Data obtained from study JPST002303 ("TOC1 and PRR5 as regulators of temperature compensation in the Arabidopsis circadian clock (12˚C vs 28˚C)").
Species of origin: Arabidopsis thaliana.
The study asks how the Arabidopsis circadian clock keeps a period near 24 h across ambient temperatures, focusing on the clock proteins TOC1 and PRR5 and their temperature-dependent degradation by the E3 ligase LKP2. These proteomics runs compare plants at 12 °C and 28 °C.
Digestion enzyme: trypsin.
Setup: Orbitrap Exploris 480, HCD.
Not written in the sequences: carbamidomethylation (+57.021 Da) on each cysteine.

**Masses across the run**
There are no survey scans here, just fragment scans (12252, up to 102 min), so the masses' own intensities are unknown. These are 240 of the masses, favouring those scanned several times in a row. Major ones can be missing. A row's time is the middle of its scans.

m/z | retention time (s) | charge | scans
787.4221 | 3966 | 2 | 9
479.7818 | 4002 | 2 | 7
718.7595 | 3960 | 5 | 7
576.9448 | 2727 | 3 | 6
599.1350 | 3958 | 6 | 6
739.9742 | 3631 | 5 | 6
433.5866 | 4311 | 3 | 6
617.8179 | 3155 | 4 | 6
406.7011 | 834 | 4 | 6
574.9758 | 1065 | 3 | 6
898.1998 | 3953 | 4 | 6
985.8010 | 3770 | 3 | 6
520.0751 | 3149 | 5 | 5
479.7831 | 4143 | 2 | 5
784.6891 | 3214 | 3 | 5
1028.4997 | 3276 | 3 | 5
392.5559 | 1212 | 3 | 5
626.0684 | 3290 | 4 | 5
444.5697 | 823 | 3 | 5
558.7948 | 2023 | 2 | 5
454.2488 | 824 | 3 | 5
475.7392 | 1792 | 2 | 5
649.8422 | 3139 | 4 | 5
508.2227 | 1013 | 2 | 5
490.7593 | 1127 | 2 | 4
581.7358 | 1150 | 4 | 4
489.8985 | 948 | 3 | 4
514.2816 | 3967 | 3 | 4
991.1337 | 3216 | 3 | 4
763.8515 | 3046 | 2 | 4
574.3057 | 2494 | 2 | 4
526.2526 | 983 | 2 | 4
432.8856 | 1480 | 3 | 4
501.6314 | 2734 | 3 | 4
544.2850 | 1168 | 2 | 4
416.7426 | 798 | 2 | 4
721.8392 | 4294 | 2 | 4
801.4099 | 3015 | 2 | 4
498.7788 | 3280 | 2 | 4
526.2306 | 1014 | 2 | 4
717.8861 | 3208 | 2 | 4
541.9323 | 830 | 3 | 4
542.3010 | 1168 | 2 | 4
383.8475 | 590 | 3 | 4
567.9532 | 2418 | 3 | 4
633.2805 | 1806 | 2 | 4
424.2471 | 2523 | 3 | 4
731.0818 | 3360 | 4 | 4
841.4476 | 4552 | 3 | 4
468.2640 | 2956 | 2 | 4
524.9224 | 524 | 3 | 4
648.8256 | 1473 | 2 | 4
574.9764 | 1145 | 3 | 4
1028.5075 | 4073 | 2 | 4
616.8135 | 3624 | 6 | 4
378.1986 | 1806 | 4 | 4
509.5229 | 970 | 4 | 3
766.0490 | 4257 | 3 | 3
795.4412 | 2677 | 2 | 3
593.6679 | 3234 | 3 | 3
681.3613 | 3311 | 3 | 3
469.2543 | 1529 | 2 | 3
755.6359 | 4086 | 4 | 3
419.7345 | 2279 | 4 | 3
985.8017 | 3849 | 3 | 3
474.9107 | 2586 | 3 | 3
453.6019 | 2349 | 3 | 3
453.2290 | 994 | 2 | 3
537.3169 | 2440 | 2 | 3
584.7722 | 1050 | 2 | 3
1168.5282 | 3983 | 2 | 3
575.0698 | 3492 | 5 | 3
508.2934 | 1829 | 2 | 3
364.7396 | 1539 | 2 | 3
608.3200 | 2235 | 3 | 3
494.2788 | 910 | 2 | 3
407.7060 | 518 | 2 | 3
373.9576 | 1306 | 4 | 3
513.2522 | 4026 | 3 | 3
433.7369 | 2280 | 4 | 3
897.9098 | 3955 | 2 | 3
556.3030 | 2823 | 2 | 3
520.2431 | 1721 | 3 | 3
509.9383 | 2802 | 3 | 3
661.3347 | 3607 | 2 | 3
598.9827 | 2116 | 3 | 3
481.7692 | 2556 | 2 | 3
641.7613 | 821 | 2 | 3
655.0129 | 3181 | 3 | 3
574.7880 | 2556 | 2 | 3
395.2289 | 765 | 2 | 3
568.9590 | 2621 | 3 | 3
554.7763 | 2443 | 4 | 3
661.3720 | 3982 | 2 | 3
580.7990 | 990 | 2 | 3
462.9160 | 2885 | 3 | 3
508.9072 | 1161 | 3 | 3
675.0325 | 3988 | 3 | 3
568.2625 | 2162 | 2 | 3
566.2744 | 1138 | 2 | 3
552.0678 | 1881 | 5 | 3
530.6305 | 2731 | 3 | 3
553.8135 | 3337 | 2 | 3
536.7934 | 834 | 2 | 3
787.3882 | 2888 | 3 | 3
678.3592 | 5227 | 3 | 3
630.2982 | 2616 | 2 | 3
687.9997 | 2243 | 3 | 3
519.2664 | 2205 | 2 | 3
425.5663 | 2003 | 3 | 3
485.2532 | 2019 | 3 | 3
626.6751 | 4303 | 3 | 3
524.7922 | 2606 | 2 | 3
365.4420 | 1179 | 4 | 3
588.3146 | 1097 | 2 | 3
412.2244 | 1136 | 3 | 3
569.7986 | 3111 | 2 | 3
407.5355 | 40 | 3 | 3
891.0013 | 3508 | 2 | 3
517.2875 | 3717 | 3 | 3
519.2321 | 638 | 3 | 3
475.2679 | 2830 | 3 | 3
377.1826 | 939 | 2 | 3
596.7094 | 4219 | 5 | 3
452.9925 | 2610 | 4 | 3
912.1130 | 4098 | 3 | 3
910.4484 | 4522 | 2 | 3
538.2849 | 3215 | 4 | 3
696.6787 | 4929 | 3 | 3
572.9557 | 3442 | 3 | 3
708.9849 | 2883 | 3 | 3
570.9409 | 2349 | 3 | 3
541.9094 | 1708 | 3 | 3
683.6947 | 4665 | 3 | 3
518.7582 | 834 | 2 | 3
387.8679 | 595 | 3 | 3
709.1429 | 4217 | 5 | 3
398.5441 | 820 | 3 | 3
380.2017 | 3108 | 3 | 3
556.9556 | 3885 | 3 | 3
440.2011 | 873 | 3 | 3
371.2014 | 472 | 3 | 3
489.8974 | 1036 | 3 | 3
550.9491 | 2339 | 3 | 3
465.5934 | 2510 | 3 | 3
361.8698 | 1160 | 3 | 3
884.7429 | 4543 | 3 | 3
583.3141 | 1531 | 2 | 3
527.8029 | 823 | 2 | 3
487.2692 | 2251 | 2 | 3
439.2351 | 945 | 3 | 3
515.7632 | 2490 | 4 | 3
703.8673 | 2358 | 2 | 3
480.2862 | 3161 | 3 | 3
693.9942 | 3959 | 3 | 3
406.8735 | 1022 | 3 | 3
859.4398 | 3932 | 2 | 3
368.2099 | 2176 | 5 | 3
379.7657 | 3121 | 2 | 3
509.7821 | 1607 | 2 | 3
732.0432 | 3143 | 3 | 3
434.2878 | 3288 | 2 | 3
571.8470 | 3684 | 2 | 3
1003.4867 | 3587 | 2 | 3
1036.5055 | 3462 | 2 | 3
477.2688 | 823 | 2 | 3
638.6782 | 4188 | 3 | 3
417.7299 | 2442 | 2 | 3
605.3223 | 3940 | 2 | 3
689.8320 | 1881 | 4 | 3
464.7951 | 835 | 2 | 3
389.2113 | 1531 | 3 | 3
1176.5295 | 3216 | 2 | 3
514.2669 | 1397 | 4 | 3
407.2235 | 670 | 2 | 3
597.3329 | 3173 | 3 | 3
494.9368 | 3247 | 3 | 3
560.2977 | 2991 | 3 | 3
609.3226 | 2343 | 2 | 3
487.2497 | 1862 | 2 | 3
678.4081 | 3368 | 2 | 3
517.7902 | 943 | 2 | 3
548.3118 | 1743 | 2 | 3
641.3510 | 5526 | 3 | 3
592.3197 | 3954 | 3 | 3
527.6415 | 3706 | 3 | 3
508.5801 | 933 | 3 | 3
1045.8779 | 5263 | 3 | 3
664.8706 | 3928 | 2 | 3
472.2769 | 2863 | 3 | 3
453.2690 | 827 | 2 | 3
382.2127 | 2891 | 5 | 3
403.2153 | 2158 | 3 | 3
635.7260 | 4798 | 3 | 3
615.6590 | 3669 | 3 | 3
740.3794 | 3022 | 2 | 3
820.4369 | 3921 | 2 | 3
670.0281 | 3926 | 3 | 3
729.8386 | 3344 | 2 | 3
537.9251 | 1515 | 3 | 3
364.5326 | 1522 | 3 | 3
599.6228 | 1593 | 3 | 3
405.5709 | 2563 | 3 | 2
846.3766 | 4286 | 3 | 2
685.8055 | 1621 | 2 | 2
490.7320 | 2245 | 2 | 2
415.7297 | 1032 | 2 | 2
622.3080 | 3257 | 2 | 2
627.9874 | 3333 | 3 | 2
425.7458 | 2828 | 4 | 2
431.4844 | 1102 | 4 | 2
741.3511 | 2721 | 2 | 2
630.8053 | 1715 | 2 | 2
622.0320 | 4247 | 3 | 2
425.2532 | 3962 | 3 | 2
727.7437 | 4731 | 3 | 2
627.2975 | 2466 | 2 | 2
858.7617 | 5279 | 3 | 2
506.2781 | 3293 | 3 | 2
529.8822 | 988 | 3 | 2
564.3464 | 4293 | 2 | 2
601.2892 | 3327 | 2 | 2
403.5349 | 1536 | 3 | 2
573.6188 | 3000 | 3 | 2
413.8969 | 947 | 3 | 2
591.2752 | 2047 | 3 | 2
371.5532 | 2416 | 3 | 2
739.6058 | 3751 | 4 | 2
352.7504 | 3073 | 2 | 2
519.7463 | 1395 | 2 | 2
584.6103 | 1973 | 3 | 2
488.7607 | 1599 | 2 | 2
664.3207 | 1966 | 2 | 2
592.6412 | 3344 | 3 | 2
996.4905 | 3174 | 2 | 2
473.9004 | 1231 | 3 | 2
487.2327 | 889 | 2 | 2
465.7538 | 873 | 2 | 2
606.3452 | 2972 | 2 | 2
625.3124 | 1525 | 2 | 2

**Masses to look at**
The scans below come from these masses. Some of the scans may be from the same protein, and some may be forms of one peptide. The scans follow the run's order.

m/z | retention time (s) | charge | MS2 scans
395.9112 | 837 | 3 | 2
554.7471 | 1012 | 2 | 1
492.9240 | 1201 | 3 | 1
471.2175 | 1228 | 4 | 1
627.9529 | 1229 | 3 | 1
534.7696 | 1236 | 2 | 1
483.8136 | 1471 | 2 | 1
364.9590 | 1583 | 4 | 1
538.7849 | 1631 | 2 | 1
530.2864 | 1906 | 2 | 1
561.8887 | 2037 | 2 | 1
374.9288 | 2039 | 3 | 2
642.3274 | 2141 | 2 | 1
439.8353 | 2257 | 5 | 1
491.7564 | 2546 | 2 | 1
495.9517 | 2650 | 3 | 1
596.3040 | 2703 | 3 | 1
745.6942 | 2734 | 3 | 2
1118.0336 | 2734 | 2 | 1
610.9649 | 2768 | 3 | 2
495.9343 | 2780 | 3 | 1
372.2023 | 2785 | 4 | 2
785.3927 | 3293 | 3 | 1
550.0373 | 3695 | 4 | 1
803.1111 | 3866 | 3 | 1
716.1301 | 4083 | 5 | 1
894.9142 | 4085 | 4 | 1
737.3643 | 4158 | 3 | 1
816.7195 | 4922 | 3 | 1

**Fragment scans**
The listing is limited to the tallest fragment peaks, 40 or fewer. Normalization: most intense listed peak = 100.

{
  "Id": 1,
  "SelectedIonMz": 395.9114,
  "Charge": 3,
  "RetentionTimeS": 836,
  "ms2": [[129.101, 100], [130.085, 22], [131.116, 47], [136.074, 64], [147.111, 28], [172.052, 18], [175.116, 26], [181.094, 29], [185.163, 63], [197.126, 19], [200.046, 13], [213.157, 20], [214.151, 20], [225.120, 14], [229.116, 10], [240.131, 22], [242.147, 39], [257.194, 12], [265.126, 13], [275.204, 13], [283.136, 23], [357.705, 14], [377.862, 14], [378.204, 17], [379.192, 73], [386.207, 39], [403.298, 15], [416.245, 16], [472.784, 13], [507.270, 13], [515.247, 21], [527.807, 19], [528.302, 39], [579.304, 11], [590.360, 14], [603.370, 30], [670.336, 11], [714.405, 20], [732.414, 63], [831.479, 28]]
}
Ion assignments:
ion	m/z
y(1) +K	147.111
y(2) +K	275.204
y(3) +K	403.298
y(5) +AE	603.370
y(6) +E	732.414
y(7) +V	831.479
y(7)^2+	416.245
y(8)^2+ +L	472.784
b(2) +LQ	242.147
y(1)-H2O	129.101
y(1)-NH3	130.085
y(2)-H2O	257.194
y(6)-H2O	714.405
y(6)-H2O^2+	357.705
y(9)-H2O^2+	527.807
y(9)-NH3^2+	528.302
b(2)-NH3	225.120
a(2)	214.151
Assignment: LQLVEAEKKK
Match confidence: 99%
Competing matches: none found
Source protein: V-type proton ATPase subunit E1 (VHA-E1, Q39258) (or a close relative)

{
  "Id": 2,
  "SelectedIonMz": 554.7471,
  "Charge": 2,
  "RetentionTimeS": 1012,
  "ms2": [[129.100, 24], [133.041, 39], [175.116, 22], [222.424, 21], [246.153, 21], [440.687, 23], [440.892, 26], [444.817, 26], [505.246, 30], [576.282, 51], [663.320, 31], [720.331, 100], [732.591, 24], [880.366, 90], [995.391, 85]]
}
Ion assignments:
ion	m/z
y(1) +R	175.116
y(2) +A	246.153
y(4) +CV	505.246
y(5) +A	576.282
y(6) +S	663.320
y(7) +G	720.331
y(8) +C	880.366
y(8)^2+	440.687
y(9) +D	995.391
Imm-C(cam)	133.041
Assignment: IDCGSACVAR
Match confidence: 99%
Competing matches: none found
Source protein: Gibberellin-regulated protein 1 (GASA1, P46689)

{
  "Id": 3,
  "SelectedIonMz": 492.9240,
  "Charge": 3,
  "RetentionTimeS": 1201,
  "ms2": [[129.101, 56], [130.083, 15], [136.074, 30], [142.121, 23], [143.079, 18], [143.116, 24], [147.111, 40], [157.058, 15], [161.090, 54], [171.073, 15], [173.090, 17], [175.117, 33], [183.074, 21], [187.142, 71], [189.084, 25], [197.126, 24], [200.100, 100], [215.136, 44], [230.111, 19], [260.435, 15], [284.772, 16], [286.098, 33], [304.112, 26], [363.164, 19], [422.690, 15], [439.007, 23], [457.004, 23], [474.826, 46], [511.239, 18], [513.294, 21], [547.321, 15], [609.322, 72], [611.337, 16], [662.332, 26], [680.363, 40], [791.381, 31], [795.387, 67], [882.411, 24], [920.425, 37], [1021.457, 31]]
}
Ion assignments:
ion	m/z
y(1) +K	147.111
y(5)	547.321
y(6) +D	662.332
y(7) +E	791.381
y(8) +E	920.425
y(9) +T	1021.457
y(9)^2+	511.239
b(2) +LT	215.136
y(1)-H2O	129.101
y(1)-NH3	130.083
b(2)-H2O	197.126
a(2)	187.142
int. TAG	230.111
Assignment: LTAGLTEEDAKNSK
Match confidence: 90%
Competing matches: none found
Source protein: ATP synthase small subunit 6-A, mitochondrial (ATP6, P0DO44)

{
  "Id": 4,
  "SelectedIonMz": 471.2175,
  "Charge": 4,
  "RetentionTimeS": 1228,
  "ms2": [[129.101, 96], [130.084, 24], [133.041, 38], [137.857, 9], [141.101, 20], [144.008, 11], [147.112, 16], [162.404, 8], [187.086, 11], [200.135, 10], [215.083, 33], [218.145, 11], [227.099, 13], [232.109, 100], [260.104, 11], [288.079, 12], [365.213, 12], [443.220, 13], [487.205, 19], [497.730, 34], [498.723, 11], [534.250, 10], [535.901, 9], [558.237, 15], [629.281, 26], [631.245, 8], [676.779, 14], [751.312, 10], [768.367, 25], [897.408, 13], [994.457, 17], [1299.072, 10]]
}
Ion assignments:
ion	m/z
y(1) +K	147.112
y(2) +A	218.145
y(3) +F	365.213
y(6) +CDK	768.367
y(7) +E	897.408
y(8) +P	994.457
y(8)^2+	497.730
y(12)^2+	676.779
b(2) +CV	260.104
y(1)-H2O	129.101
y(1)-NH3	130.084
a(1)	133.041
a(2)	232.109
int. PE	227.099
int. GDD	288.079
Assignment: CVAAKGDDAPECDKFAK
Match confidence: 90%
Competing matches: none found
Source protein: Cytochrome c oxidase subunit 6b-1 (COX6B-1, Q9S7L9)

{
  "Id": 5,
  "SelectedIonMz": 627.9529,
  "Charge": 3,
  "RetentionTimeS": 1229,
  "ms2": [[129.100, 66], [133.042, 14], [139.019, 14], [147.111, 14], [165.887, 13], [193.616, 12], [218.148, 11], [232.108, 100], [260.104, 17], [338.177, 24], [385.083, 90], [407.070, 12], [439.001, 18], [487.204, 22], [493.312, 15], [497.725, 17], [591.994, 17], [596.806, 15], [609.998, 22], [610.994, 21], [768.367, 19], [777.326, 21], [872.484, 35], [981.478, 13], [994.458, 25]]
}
The same neutral mass as scan 4, at another charge and at about the same time. Shared peaks include scan 4's b(2), y(1), y(2), y(6), y(8) and y(8)^2+.
Ion assignments:
ion	m/z
y(1) +K	147.111
y(2) +A	218.148
y(4) +KF	493.312
y(6) +CD	768.367
y(8) +PE	994.458
y(8)^2+	497.725
b(2) +CV	260.104
y(1)-H2O	129.100
a(1)	133.042
a(2)	232.108
Assignment: CVAAKGDDAPECDKFAK
Match confidence: 90%
Competing matches: none found
Source protein: Cytochrome c oxidase subunit 6b-1 (COX6B-1, Q9S7L9)

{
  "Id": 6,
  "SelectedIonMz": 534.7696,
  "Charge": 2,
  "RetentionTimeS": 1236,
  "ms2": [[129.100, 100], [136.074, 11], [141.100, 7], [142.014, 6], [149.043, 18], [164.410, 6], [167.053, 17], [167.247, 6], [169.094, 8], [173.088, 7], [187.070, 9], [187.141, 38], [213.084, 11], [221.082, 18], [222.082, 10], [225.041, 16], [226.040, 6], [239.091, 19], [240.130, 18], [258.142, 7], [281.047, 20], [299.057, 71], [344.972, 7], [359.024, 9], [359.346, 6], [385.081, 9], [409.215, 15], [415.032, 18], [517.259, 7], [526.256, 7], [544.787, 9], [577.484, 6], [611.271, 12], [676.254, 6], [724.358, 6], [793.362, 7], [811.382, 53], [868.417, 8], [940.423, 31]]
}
Ion assignments:
ion	m/z
y(3) +FSR	409.215
y(5) +SD	611.271
y(6) +L	724.358
y(7) +S	811.382
y(8) +E	940.423
b(2) +KE	258.142
b(2)-H2O	240.130
prec-NH3^2+	526.256
Assignment: KESLSDFSR
Match confidence: 99%
Competing matches: none found
Source protein: Protease Do-like 2, chloroplastic (DEGP2, O82261)

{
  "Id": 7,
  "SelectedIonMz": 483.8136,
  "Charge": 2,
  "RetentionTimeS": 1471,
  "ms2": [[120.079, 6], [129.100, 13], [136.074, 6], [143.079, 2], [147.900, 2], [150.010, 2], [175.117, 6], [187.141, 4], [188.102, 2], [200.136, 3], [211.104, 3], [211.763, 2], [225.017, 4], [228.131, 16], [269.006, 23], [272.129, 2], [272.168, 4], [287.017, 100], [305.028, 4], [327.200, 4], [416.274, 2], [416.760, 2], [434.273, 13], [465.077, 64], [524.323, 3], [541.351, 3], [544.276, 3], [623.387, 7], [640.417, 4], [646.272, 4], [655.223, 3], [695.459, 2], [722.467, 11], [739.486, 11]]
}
Ion assignments:
ion	m/z
y(1) +R	175.117
y(2) +P	272.168
y(4) +LR	541.351
y(5) +V	640.417
y(6) +V	739.486
y(7)^2+ +Q	434.273
b(2) +VQ	228.131
b(3) +V	327.200
y(4)-NH3	524.323
y(5)-NH3	623.387
b(2)-NH3	211.104
a(2)	200.136
Assignment: VQVVLRPR
Match confidence: 99%
Competing matches: none found
Source protein: Protease Do-like 2, chloroplastic (DEGP2, O82261)

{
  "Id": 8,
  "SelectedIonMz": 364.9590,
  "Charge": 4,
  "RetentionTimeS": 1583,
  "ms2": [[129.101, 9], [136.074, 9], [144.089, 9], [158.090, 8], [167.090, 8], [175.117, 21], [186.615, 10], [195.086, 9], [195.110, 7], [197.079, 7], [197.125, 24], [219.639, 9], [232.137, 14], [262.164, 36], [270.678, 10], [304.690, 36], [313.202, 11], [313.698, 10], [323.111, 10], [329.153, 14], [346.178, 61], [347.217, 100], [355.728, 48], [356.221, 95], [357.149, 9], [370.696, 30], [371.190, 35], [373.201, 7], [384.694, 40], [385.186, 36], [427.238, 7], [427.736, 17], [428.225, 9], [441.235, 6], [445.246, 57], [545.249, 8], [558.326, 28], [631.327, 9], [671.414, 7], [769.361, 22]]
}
Ion assignments:
ion	m/z
y(1) +R	175.117
y(2) +G	232.137
y(3) +N	346.178
y(4) +V	445.246
y(5) +L	558.326
y(6) +I	671.414
y(1)-NH3	158.090
y(3)-NH3	329.153
y(4)-H2O	427.238
y(4)-NH3	428.225
b(6)-H2O	631.327
b(7)-NH3	769.361
b(7)-H2O^2+	384.694
b(7)-NH3^2+	385.186
b(8)-H2O^2+	441.235
Assignment: QLVNHGHILVNGR
Match confidence: 99%
Competing matches: none found
Source protein: Small ribosomal subunit protein uS4c (rps4, P56799)

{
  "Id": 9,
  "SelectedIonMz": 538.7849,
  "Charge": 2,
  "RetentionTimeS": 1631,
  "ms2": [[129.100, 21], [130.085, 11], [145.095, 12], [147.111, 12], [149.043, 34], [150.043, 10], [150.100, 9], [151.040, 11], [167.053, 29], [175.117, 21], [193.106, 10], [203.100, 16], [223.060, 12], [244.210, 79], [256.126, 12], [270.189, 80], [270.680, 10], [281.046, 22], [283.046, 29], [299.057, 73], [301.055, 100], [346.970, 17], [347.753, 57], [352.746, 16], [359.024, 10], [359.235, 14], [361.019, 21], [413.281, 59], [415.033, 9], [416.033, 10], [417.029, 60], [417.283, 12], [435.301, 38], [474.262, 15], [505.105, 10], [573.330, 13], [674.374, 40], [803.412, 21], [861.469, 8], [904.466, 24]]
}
Ion assignments:
ion	m/z
y(1) +R	175.117
y(3) +AL	359.235
y(4) +D	474.262
y(5) +V	573.330
y(6) +T	674.374
y(7) +E	803.412
y(8) +T	904.466
y(2)-H2O	270.189
b(3)-H2O	256.126
a(2)	145.095
Assignment: ATTETVDALR
Match confidence: 99%
Competing matches: none found
Source protein: Vacuolar protein sorting-associated protein 32 homolog 1 (VPS32.1, O82197) (or a close relative)

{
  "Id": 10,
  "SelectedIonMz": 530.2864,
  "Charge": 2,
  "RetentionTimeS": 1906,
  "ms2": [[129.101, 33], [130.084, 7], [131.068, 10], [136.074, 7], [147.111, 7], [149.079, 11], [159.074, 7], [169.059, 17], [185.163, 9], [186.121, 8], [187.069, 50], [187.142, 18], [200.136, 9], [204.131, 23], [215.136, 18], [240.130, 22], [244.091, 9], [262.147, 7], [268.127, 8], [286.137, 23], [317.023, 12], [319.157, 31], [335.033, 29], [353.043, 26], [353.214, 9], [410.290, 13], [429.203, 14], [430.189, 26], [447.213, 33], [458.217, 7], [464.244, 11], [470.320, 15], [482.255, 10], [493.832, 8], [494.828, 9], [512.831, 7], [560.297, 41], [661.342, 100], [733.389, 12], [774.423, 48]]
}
Ion assignments:
ion	m/z
y(1) +K	147.111
y(2) +G	204.131
y(3) +D	319.157
y(4) +Q	447.213
y(5) +I	560.297
y(6) +T	661.342
y(7) +I	774.423
b(2) +EG	187.069
b(3) +V	286.137
y(1)-H2O	129.101
y(1)-NH3	130.084
y(2)-H2O	186.121
y(4)-H2O	429.203
y(4)-NH3	430.189
b(2)-H2O	169.059
b(3)-H2O	268.127
b(5)-H2O	482.255
a(2)	159.074
int. IT-CO	187.142
int. IT	215.136
int. QD	244.091
int. TIQD	458.217
Assignment: EGVITIQDGK
Match confidence: 99%
Competing matches: none found
Source protein: Chaperonin CPN60, mitochondrial (CPN60, P29197) (or a close relative)

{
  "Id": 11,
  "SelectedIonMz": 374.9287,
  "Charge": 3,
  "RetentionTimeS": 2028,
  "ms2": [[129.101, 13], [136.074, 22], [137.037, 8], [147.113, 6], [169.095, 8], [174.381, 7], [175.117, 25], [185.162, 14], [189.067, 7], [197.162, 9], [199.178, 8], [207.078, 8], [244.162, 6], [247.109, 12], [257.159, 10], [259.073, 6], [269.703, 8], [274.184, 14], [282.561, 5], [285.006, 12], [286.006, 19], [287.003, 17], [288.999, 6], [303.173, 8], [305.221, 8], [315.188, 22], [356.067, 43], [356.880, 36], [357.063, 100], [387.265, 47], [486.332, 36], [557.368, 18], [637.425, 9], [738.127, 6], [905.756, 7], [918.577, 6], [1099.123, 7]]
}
Ion assignments:
ion	m/z
y(1) +R	175.117
y(2) +V	274.184
y(3) +I	387.265
y(4) +V	486.332
y(5) +A	557.368
b(2)^2+ +KK	129.101
b(6)	637.425
y(2)-NH3	257.159
Assignment: KKVLPAVIVR
Match confidence: 99%
Competing matches: none found
Source protein: Large ribosomal subunit protein uL14x/uL14z/uL14y (RPL23A, P49690)

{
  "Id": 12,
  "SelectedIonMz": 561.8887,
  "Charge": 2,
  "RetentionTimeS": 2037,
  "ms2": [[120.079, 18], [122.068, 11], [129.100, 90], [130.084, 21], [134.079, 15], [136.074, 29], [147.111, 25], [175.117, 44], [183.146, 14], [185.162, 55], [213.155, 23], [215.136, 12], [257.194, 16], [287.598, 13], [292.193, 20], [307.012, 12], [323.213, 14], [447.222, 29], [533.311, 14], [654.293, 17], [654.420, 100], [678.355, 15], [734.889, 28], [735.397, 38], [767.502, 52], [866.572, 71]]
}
Ion assignments:
ion	m/z
y(1) +R	175.117
y(6)	654.420
y(7) +L	767.502
y(8) +V	866.572
b(2) +KK	257.194
Assignment: KKVLPAVIVR
Match confidence: 90%
Competing matches: none found
Source protein: Large ribosomal subunit protein uL14x/uL14z/uL14y (RPL23A, P49690)

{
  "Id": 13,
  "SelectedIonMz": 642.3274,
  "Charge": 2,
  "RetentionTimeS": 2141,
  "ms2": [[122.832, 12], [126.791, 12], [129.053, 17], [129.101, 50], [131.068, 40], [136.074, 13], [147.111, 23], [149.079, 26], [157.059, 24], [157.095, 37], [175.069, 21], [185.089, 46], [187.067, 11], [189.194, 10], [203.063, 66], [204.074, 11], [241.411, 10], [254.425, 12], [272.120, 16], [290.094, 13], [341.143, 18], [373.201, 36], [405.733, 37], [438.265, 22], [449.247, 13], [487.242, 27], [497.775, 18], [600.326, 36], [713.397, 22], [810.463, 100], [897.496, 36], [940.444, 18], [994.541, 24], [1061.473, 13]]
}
Ion assignments:
ion	m/z
y(1) +K	147.111
y(3) +PE	373.201
y(4) +N	487.242
y(5) +L	600.326
y(7) +PI	810.463
y(7)^2+	405.733
y(8) +S	897.496
y(8)^2+	449.247
y(9) +P	994.541
y(9)^2+	497.775
b(2) +SD	203.063
b(3) +S	290.094
y(1)-H2O	129.101
a(2)	175.069
int. SP-CO	157.095
int. SP	185.089
int. SPS	272.120
int. NPE	341.143
int. PILN	438.265
Assignment: SDSPSPILNPEK
Match confidence: 99%
Competing matches: none found
Source protein: Protease Do-like 2, chloroplastic (DEGP2, O82261)

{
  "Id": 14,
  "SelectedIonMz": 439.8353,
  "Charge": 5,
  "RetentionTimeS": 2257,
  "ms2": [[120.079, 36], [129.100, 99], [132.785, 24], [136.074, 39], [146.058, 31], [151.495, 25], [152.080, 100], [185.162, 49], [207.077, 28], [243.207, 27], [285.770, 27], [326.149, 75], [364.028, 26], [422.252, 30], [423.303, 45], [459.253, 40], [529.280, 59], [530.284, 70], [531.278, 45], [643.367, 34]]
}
Ion assignments:
ion	m/z
y(9)^2+	529.280
b(7)^2+	422.252
Assignment: KLVRSQMHSAVSWAPNIDR
Match confidence: 60%
Competing matches: none found
Source protein: F12K21.6 (Q9LNM2), if the peptide is right

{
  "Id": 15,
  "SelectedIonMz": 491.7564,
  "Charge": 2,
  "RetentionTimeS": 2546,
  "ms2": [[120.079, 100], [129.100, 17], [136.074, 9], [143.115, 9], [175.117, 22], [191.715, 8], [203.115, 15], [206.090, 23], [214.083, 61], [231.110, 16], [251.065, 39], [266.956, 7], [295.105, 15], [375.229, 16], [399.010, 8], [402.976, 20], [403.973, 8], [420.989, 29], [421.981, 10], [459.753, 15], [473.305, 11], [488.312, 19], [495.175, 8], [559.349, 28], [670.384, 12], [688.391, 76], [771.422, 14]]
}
Ion assignments:
ion	m/z
y(1) +R	175.117
y(3) +SL	375.229
y(4) +L	488.312
y(5) +A	559.349
y(6) +E	688.391
b(2) +FM[Oxidation]	295.105
y(6)-H2O	670.384
y(7)-CH4SO	771.422
b(2)-CH4SO	231.110
prec-CH4SO^2+	459.753
Imm-F	120.079
Assignment: FM[Oxidation]EALSLR
Match confidence: 99%
Competing matches: none found
Source protein: Zinc finger AN1 domain-containing stress-associated protein 12 (SAP12, Q67YE6)

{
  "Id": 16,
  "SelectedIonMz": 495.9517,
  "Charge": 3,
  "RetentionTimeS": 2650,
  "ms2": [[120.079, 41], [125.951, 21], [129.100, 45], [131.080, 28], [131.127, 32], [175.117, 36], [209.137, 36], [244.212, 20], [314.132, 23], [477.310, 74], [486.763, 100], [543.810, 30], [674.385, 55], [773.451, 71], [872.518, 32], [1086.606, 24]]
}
Ion assignments:
ion	m/z
y(1) +R	175.117
y(6)	674.385
y(7) +V	773.451
y(8) +V	872.518
y(10) +DV	1086.606
y(10)^2+	543.810
a(2)	131.080
Assignment: ASQLDVVVSNKLGR
Match confidence: 90%
Competing matches: none found
Source protein: Large ribosomal subunit protein eL32y (RPL32B, Q9FHG2)

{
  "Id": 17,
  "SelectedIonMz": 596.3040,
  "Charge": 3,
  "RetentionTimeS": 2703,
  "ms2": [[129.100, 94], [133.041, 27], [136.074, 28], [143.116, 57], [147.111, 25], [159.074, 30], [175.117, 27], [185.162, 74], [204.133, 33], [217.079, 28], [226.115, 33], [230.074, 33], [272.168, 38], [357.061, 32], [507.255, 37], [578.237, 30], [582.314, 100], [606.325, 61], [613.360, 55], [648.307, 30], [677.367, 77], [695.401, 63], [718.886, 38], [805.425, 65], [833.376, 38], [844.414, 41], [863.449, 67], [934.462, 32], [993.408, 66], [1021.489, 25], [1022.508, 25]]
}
Ion assignments:
ion	m/z
y(1) +K	147.111
y(2) +G	204.133
y(6)	648.307
y(8) +AN	833.376
y(9) +C	993.408
b(5)	582.314
b(6) +I	695.401
y(1)-H2O	129.100
b(2)-H2O	226.115
Imm-C(cam)	133.041
Assignment: KDLPQIVCANCNGLGK
Match confidence: 90%
Competing matches: none found
Source protein: Transmembrane protein (AN1_LOCUS21006, A0A654FXJ4)

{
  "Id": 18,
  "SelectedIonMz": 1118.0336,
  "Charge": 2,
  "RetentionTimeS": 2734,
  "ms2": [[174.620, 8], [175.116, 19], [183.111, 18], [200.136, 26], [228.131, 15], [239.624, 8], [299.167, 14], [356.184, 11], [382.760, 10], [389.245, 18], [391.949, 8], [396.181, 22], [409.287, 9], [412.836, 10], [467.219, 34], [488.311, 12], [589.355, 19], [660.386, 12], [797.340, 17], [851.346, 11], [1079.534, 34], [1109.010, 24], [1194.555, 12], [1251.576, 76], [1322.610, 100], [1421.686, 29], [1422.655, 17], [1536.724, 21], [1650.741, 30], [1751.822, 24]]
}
Ion assignments:
ion	m/z
y(1) +R	175.116
y(3) +LT	389.245
y(4) +V	488.311
y(5) +T	589.355
y(6) +A	660.386
y(10)	1079.534
y(11) +D	1194.555
y(12) +G	1251.576
y(13) +A	1322.610
y(14) +V	1421.686
y(15) +D	1536.724
y(16) +N	1650.741
b(2) +QV	228.131
b(3) +A	299.167
b(4)-NH3	396.181
b(5)-NH3	467.219
a(2)	200.136
prec-H2O^2+	1109.010
Assignment: QVANATNDVAGDGTTCATVLTR
Match confidence: 99%
Competing matches: none found
Source protein: Chaperonin CPN60, mitochondrial (CPN60, P29197) (or a close relative)

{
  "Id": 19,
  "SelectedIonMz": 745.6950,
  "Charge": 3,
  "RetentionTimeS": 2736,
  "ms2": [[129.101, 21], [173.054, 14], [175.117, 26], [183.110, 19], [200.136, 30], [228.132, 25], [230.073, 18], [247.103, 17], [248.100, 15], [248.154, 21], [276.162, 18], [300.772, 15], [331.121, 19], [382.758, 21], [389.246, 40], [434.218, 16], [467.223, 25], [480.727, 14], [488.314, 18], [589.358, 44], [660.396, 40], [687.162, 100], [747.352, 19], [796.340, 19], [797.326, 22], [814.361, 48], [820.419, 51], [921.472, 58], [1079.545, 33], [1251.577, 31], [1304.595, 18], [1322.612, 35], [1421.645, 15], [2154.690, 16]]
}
The same neutral mass as scan 18, at another charge and at about the same time. Recurring here: scan 18's y(1), y(3), y(4), y(5), y(6), y(10), y(12) and y(13).
Ion assignments:
ion	m/z
y(1) +R	175.117
y(2) +T	276.162
y(3) +L	389.246
y(4) +V	488.314
y(5) +T	589.358
y(6) +A	660.396
y(7) +C	820.419
y(8) +T	921.472
y(10) +GT	1079.545
y(12) +GD	1251.577
y(13) +A	1322.612
b(2) +QV	228.132
b(8)	814.361
y(13)-H2O	1304.595
b(5)-NH3	467.223
b(8)-H2O	796.340
b(8)-NH3	797.326
a(2)	200.136
int. GD	173.054
int. ND	230.073
int. TND	331.121
Assignment: QVANATNDVAGDGTTCATVLTR
Match confidence: 99%
Competing matches: none found
Source protein: Chaperonin CPN60, mitochondrial (CPN60, P29197) (or a close relative)

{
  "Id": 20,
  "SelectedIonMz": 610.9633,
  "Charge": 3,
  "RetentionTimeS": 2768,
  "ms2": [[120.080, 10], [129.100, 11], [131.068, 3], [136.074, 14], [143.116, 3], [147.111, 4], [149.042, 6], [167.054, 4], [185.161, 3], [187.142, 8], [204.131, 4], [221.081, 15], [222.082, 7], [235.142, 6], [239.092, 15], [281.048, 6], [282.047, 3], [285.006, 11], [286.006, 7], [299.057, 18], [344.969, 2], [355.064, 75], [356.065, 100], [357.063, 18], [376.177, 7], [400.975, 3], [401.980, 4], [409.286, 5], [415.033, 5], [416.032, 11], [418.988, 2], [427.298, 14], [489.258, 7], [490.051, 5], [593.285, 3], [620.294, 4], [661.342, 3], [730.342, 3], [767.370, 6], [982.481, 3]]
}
Ion assignments:
ion	m/z
y(1) +K	147.111
y(2) +G	204.131
y(4) +GD	376.177
y(5) +I	489.258
y(6) +M	620.294
y(7) +F	767.370
b(5)	661.342
y(1)-H2O	129.100
b(6)-H2O	730.342
Imm-F	120.080
Assignment: QRQFTSTGSAFMIGDGK
Match confidence: 90%
Competing matches: none found
Source protein: Protease Do-like 2, chloroplastic (DEGP2, O82261)

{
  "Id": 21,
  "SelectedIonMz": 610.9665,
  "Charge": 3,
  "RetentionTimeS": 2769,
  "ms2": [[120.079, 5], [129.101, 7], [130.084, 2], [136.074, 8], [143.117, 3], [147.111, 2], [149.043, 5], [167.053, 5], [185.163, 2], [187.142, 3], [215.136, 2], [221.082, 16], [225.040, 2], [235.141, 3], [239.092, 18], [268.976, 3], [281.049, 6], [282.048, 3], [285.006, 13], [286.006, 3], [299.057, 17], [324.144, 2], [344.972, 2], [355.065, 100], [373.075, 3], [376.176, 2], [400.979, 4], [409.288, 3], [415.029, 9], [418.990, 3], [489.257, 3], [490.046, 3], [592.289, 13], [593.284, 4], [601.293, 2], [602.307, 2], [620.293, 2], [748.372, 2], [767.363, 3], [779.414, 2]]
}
The same precursor as scan 20 and at about the same time. Recurring here: that scan's y(1), y(4), y(5), y(6) and y(7).
Ion assignments:
ion	m/z
y(1) +K	147.111
y(4) +GDG	376.176
y(5) +I	489.257
y(6) +M	620.293
y(7) +F	767.363
y(1)-H2O	129.101
y(1)-NH3	130.084
Imm-F	120.079
Assignment: QRQFTSTGSAFMIGDGK
Match confidence: 90%
Competing matches: none found
Source protein: Protease Do-like 2, chloroplastic (DEGP2, O82261)

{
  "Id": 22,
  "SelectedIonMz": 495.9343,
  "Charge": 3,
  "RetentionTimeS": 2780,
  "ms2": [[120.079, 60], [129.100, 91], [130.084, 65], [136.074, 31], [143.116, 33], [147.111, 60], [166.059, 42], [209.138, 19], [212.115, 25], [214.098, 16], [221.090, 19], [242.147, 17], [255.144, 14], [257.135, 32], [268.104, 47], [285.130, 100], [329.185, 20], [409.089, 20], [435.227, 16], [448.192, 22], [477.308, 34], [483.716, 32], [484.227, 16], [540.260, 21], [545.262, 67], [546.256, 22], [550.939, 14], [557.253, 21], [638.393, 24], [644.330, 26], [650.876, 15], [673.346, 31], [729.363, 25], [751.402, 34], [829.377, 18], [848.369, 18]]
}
Ion assignments:
ion	m/z
y(1) +K	147.111
y(5)	638.393
b(2) +FH	285.130
b(3) +Y	448.192
b(9)^2+	557.253
y(1)-H2O	129.100
y(1)-NH3	130.084
a(2)	257.135
Imm-F	120.079
Imm-Y	136.074
Assignment: FHYGLTEHQLLK
Match confidence: 90%
Competing matches: none found
Source protein: Small ribosomal subunit protein uS4c (rps4, P56799)

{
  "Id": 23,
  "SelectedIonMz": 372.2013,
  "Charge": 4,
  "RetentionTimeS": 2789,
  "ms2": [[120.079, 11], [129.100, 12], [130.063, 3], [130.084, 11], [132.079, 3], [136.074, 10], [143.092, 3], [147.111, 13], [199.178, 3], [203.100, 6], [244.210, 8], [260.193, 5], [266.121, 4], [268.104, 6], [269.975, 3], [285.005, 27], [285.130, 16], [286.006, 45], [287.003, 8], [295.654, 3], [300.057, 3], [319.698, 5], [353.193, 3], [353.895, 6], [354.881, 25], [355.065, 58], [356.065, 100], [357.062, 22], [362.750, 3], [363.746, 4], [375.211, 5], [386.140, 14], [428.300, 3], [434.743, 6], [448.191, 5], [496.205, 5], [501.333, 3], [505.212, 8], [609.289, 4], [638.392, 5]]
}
The same neutral mass as scan 22, at another charge and at about the same time. Recurring here: that scan's b(2), b(3), y(1) and y(5).
Ion assignments:
ion	m/z
y(1) +K	147.111
y(2) +L	260.193
y(4) +QL	501.333
y(5) +H	638.392
y(5)^2+	319.698
y(7)^2+ +TE	434.743
b(2) +FH	285.130
b(3) +Y	448.191
b(4) +G	505.212
y(1)-H2O	129.100
y(1)-NH3	130.084
y(6)-H2O^2+	375.211
int. TEHQ	496.205
Imm-F	120.079
Imm-Y	136.074
Assignment: FHYGLTEHQLLK
Match confidence: 99%
Competing matches: none found
Source protein: Small ribosomal subunit protein uS4c (rps4, P56799)

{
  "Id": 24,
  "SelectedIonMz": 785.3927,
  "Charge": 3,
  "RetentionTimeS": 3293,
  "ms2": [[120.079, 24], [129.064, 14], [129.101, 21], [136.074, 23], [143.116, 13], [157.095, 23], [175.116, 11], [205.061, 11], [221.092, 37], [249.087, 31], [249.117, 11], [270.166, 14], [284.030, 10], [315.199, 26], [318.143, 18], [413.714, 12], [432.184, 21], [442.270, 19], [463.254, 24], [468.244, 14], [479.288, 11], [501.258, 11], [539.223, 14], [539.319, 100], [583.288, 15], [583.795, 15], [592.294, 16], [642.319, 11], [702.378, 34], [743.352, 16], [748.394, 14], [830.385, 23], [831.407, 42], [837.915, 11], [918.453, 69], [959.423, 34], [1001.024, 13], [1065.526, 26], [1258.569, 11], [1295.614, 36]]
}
Ion assignments:
ion	m/z
b(7)	702.378
b(9) +TD	918.453
b(10) +F	1065.526
b(16)^2+	837.915
y(1)-H2O	129.101
a(2)	143.116
Imm-F	120.079
Imm-Y	136.074
Assignment: IGVDGLFTDFTGSLHNYQELK
Match confidence: 45%
Competing matches: PSSPFHPSQSRSPPPHARTQR (prob. 10%)
Different peptides fit this precursor.
Source protein: Glycerophosphodiester phosphodiesterase GDPD6 (GDPD6, Q9SD81), if the peptide is right

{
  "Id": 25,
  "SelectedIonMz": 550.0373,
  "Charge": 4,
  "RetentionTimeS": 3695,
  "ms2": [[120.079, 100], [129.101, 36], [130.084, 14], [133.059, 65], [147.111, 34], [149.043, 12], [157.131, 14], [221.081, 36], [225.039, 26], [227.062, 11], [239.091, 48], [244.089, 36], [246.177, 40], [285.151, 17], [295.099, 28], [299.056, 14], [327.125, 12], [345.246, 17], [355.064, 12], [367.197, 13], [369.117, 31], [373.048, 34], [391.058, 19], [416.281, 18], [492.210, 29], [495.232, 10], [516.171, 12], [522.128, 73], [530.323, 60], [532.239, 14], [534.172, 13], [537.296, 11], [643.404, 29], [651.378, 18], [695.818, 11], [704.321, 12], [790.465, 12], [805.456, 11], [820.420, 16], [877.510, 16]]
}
Ion assignments:
ion	m/z
y(1) +K	147.111
y(2) +V	246.177
y(3) +V	345.246
y(4) +A	416.281
y(5) +N	530.323
y(6) +L	643.404
y(7) +F	790.465
y(8) +S	877.510
y(15)^2+	805.456
y(15)^3+	537.296
b(2) +DQ	244.089
b(13)^2+	704.321
y(1)-H2O	129.101
y(1)-NH3	130.084
b(2)-NH3	227.062
b(13)-NH3^2+	695.818
int. NAV	285.151
Imm-F	120.079
Assignment: DQQTDPAKIHDASFLNAVVK
Match confidence: 99%
Competing matches: none found
Source protein: Protease Do-like 2, chloroplastic (DEGP2, O82261)

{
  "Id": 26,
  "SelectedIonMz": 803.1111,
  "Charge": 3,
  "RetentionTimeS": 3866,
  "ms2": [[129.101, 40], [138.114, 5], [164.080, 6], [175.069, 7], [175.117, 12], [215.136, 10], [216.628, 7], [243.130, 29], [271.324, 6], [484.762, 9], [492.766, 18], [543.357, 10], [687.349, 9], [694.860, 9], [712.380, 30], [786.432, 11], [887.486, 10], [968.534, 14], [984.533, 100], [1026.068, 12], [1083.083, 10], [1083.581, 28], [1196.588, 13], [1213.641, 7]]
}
Ion assignments:
ion	m/z
y(1) +R	175.117
y(5)	543.357
y(7) +NE	786.432
y(8) +T	887.486
y(9) +P	984.533
y(9)^2+	492.766
y(10) +V	1083.581
y(18)^2+	1026.068
y(19)^2+ +N	1083.083
b(2) +LE	243.130
b(10)	1196.588
b(12)^2+ +KV	712.380
y(17)-H2O^2+	968.534
a(2)	215.136
Assignment: LENPALRECLKVPTNEGVLVR
Match confidence: 90%
Competing matches: none found
Source protein: Protease Do-like 2, chloroplastic (DEGP2, O82261)

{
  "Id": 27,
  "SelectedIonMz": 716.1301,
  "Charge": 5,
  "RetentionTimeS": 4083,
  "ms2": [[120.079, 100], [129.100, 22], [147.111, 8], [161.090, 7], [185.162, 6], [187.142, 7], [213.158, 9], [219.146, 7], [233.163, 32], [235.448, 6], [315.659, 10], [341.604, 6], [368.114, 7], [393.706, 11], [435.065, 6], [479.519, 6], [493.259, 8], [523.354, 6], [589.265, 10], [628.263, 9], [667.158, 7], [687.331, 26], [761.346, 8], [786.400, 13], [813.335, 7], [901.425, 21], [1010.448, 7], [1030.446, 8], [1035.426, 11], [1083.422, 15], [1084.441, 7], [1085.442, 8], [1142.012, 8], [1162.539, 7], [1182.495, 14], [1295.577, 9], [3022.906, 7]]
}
Ion assignments:
ion	m/z
y(1) +K	147.111
y(5)	493.259
y(6)^2+ +H	315.659
y(7) +G	687.331
y(8) +V	786.400
y(8)^2+	393.706
y(9) +D	901.425
y(11)^2+ +FE	589.265
y(22)^3+	761.346
b(5)	628.263
b(10)	1083.422
b(11) +V	1182.495
b(12) +I	1295.577
y(1)-H2O	129.100
a(2)	233.163
int. VI-CO	185.162
int. VI	213.158
int. DDH	368.114
Imm-F	120.079
Assignment: FLDDHPGGDEVILTSTGKDATDDFEDVGHSSTAK
Match confidence: 90%
Competing matches: none found
Source protein: Cytochrome B5 isoform D (CYTB5-D, Q9ZWT2)

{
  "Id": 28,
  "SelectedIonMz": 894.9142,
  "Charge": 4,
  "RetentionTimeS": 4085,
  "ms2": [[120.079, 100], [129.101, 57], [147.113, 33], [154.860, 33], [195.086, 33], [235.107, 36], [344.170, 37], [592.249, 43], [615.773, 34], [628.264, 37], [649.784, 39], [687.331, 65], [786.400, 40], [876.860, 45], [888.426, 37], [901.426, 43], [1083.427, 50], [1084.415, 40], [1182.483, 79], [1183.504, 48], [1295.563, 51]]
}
Same neutral mass as scan 27, in a different charge state and at about the same time. Recurring here: that scan's b(5), b(10), b(11), b(12), y(1), y(7), y(8) and y(9).
Ion assignments:
ion	m/z
y(1) +K	147.113
y(7)	687.331
y(7)^2+	344.170
y(8) +V	786.400
y(9) +D	901.426
b(5)	628.264
b(10)	1083.427
b(11) +V	1182.483
b(12) +I	1295.563
y(1)-H2O	129.101
int. GH	195.086
Imm-F	120.079
Assignment: FLDDHPGGDEVILTSTGKDATDDFEDVGHSSTAK
Match confidence: 60%
Competing matches: none found
Source protein: Cytochrome B5 isoform D (CYTB5-D, Q9ZWT2), if the peptide is right

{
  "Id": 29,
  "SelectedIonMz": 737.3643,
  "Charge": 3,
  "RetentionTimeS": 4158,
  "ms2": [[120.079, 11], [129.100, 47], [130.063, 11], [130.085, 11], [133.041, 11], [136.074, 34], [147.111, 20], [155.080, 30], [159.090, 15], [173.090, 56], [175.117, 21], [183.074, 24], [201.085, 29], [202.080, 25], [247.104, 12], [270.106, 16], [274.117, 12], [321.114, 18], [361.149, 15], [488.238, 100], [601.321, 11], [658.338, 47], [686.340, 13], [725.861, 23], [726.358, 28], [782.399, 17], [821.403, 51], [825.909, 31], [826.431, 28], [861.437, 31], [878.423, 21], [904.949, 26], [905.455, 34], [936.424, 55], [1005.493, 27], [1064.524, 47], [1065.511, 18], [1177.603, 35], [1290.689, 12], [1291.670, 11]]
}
Ion assignments:
ion	m/z
y(1) +R	175.117
y(4) +PSE	488.238
y(5) +I	601.321
y(6) +G	658.338
y(7) +Y	821.403
y(8) +D	936.424
y(9) +K	1064.524
y(10) +L	1177.603
y(11) +I	1290.689
y(12)^2+ +C	725.861
y(13)^2+ +L	782.399
y(14)^2+ +S	825.909
y(15)^2+ +A	861.437
y(16)^2+ +S	904.949
y(18)^2+ +SN	1005.493
b(2) +EA	201.085
b(2)-H2O	183.074
b(3)-H2O	270.106
a(2)	173.090
int. SN	202.080
int. LC	274.117
int. SLC	361.149
Imm-C(cam)	133.041
Imm-Y	136.074
y(12)^2+ isotope	726.358
y(16)^2+ isotope	905.455
Assignment: EASNSASLCILKDYGIPSER
Match confidence: 99%
Competing matches: none found
Source protein: Protease Do-like 2, chloroplastic (DEGP2, O82261)

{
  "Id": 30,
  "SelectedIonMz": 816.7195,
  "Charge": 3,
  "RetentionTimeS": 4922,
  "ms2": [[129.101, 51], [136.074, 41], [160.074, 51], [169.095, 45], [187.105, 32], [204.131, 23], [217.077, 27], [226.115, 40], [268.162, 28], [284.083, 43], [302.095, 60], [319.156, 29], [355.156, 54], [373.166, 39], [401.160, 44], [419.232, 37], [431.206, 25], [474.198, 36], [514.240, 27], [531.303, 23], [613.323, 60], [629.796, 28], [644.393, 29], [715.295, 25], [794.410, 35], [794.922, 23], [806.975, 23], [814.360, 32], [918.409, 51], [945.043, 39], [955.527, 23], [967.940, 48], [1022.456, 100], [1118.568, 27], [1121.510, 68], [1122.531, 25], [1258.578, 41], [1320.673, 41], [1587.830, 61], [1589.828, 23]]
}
Ion assignments:
ion	m/z
y(3) +PFR	419.232
y(9)	1022.456
y(10) +V	1121.510
y(11) +H	1258.578
y(11)^2+	629.796
y(16)^2+	918.409
y(17)^2+ +V	967.940
b(3) +EGD	302.095
b(4) +V	401.160
b(5) +I	514.240
y(20)-H2O^2+	1122.531
b(3)-H2O	284.083
a(4)	373.166
Assignment: EGDVIVSFDDLHVGCEGTVPFR
Match confidence: 90%
Competing matches: none found
Source protein: Protease Do-like 2, chloroplastic (DEGP2, O82261)

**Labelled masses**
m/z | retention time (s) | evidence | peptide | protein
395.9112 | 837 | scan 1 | LQLVEAEKKK | VHA-E1 (or a close relative)
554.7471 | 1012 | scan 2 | IDCGSACVAR | GASA1
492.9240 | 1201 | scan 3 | LTAGLTEEDAKNSK | ATP6
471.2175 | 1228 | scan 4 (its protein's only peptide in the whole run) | CVAAKGDDAPECDKFAK | COX6B-1 (rests on one peptide)
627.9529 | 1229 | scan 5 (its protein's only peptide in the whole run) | CVAAKGDDAPECDKFAK | COX6B-1 (rests on one peptide)
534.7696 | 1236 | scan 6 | KESLSDFSR | DEGP2
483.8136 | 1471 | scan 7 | VQVVLRPR | DEGP2
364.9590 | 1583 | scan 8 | QLVNHGHILVNGR | rps4
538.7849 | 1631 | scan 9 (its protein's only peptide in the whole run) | ATTETVDALR | VPS32.1 (or a close relative) (rests on one peptide)
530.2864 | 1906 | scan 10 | EGVITIQDGK | CPN60 (or a close relative)
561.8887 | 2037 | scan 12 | KKVLPAVIVR | RPL23A
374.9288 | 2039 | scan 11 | KKVLPAVIVR | RPL23A
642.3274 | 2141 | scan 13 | SDSPSPILNPEK | DEGP2
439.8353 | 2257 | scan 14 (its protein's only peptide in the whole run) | KLVRSQMHSAVSWAPNIDR (uncertain) | F12K21.6 (Q9LNM2), if the peptide is right (rests on one peptide)
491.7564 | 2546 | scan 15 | FM[Oxidation]EALSLR | SAP12
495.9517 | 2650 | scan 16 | ASQLDVVVSNKLGR | RPL32B
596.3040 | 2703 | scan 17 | KDLPQIVCANCNGLGK | Transmembrane protein (A0A654FXJ4)
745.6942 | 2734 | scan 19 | QVANATNDVAGDGTTCATVLTR | CPN60 (or a close relative)
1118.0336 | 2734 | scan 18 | QVANATNDVAGDGTTCATVLTR | CPN60 (or a close relative)
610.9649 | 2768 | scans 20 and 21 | QRQFTSTGSAFMIGDGK | DEGP2
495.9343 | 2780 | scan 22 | FHYGLTEHQLLK | rps4
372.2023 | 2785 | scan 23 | FHYGLTEHQLLK | rps4
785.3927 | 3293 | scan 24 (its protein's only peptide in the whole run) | IGVDGLFTDFTGSLHNYQELK (only a guess) | GDPD6, if the peptide is right (rests on one peptide)
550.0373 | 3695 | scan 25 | DQQTDPAKIHDASFLNAVVK | DEGP2
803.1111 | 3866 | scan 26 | LENPALRECLKVPTNEGVLVR | DEGP2
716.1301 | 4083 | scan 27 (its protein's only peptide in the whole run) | FLDDHPGGDEVILTSTGKDATDDFEDVGHSSTAK | CYTB5-D (rests on one peptide)
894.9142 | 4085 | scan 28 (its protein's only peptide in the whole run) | FLDDHPGGDEVILTSTGKDATDDFEDVGHSSTAK (uncertain) | CYTB5-D, if the peptide is right (rests on one peptide)
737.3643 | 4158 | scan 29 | EASNSASLCILKDYGIPSER | DEGP2
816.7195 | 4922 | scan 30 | EGDVIVSFDDLHVGCEGTVPFR | DEGP2

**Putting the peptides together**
- Scans 6, 7, 13, 20, 21, 25, 26, 29 and 30: 8 peptides of Protease Do-like 2, chloroplastic (DEGP2, O82261). These scans cover residues 51-62, 92-120, 137-153, 330-350, 364-385, 418-425 and 548-567 of its 607 residues.
- Scans 8, 22 and 23: 2 peptides of Small ribosomal subunit protein uS4c (rps4, P56799). These scans cover residues 56-67 and 109-121 of its 201 residues.
- Scans 10, 18 and 19: 2 peptides of Chaperonin CPN60, mitochondrial (CPN60, P29197). These scans cover residues 106-127 and 202-211 of its 577 residues. Each could also come from a close relative.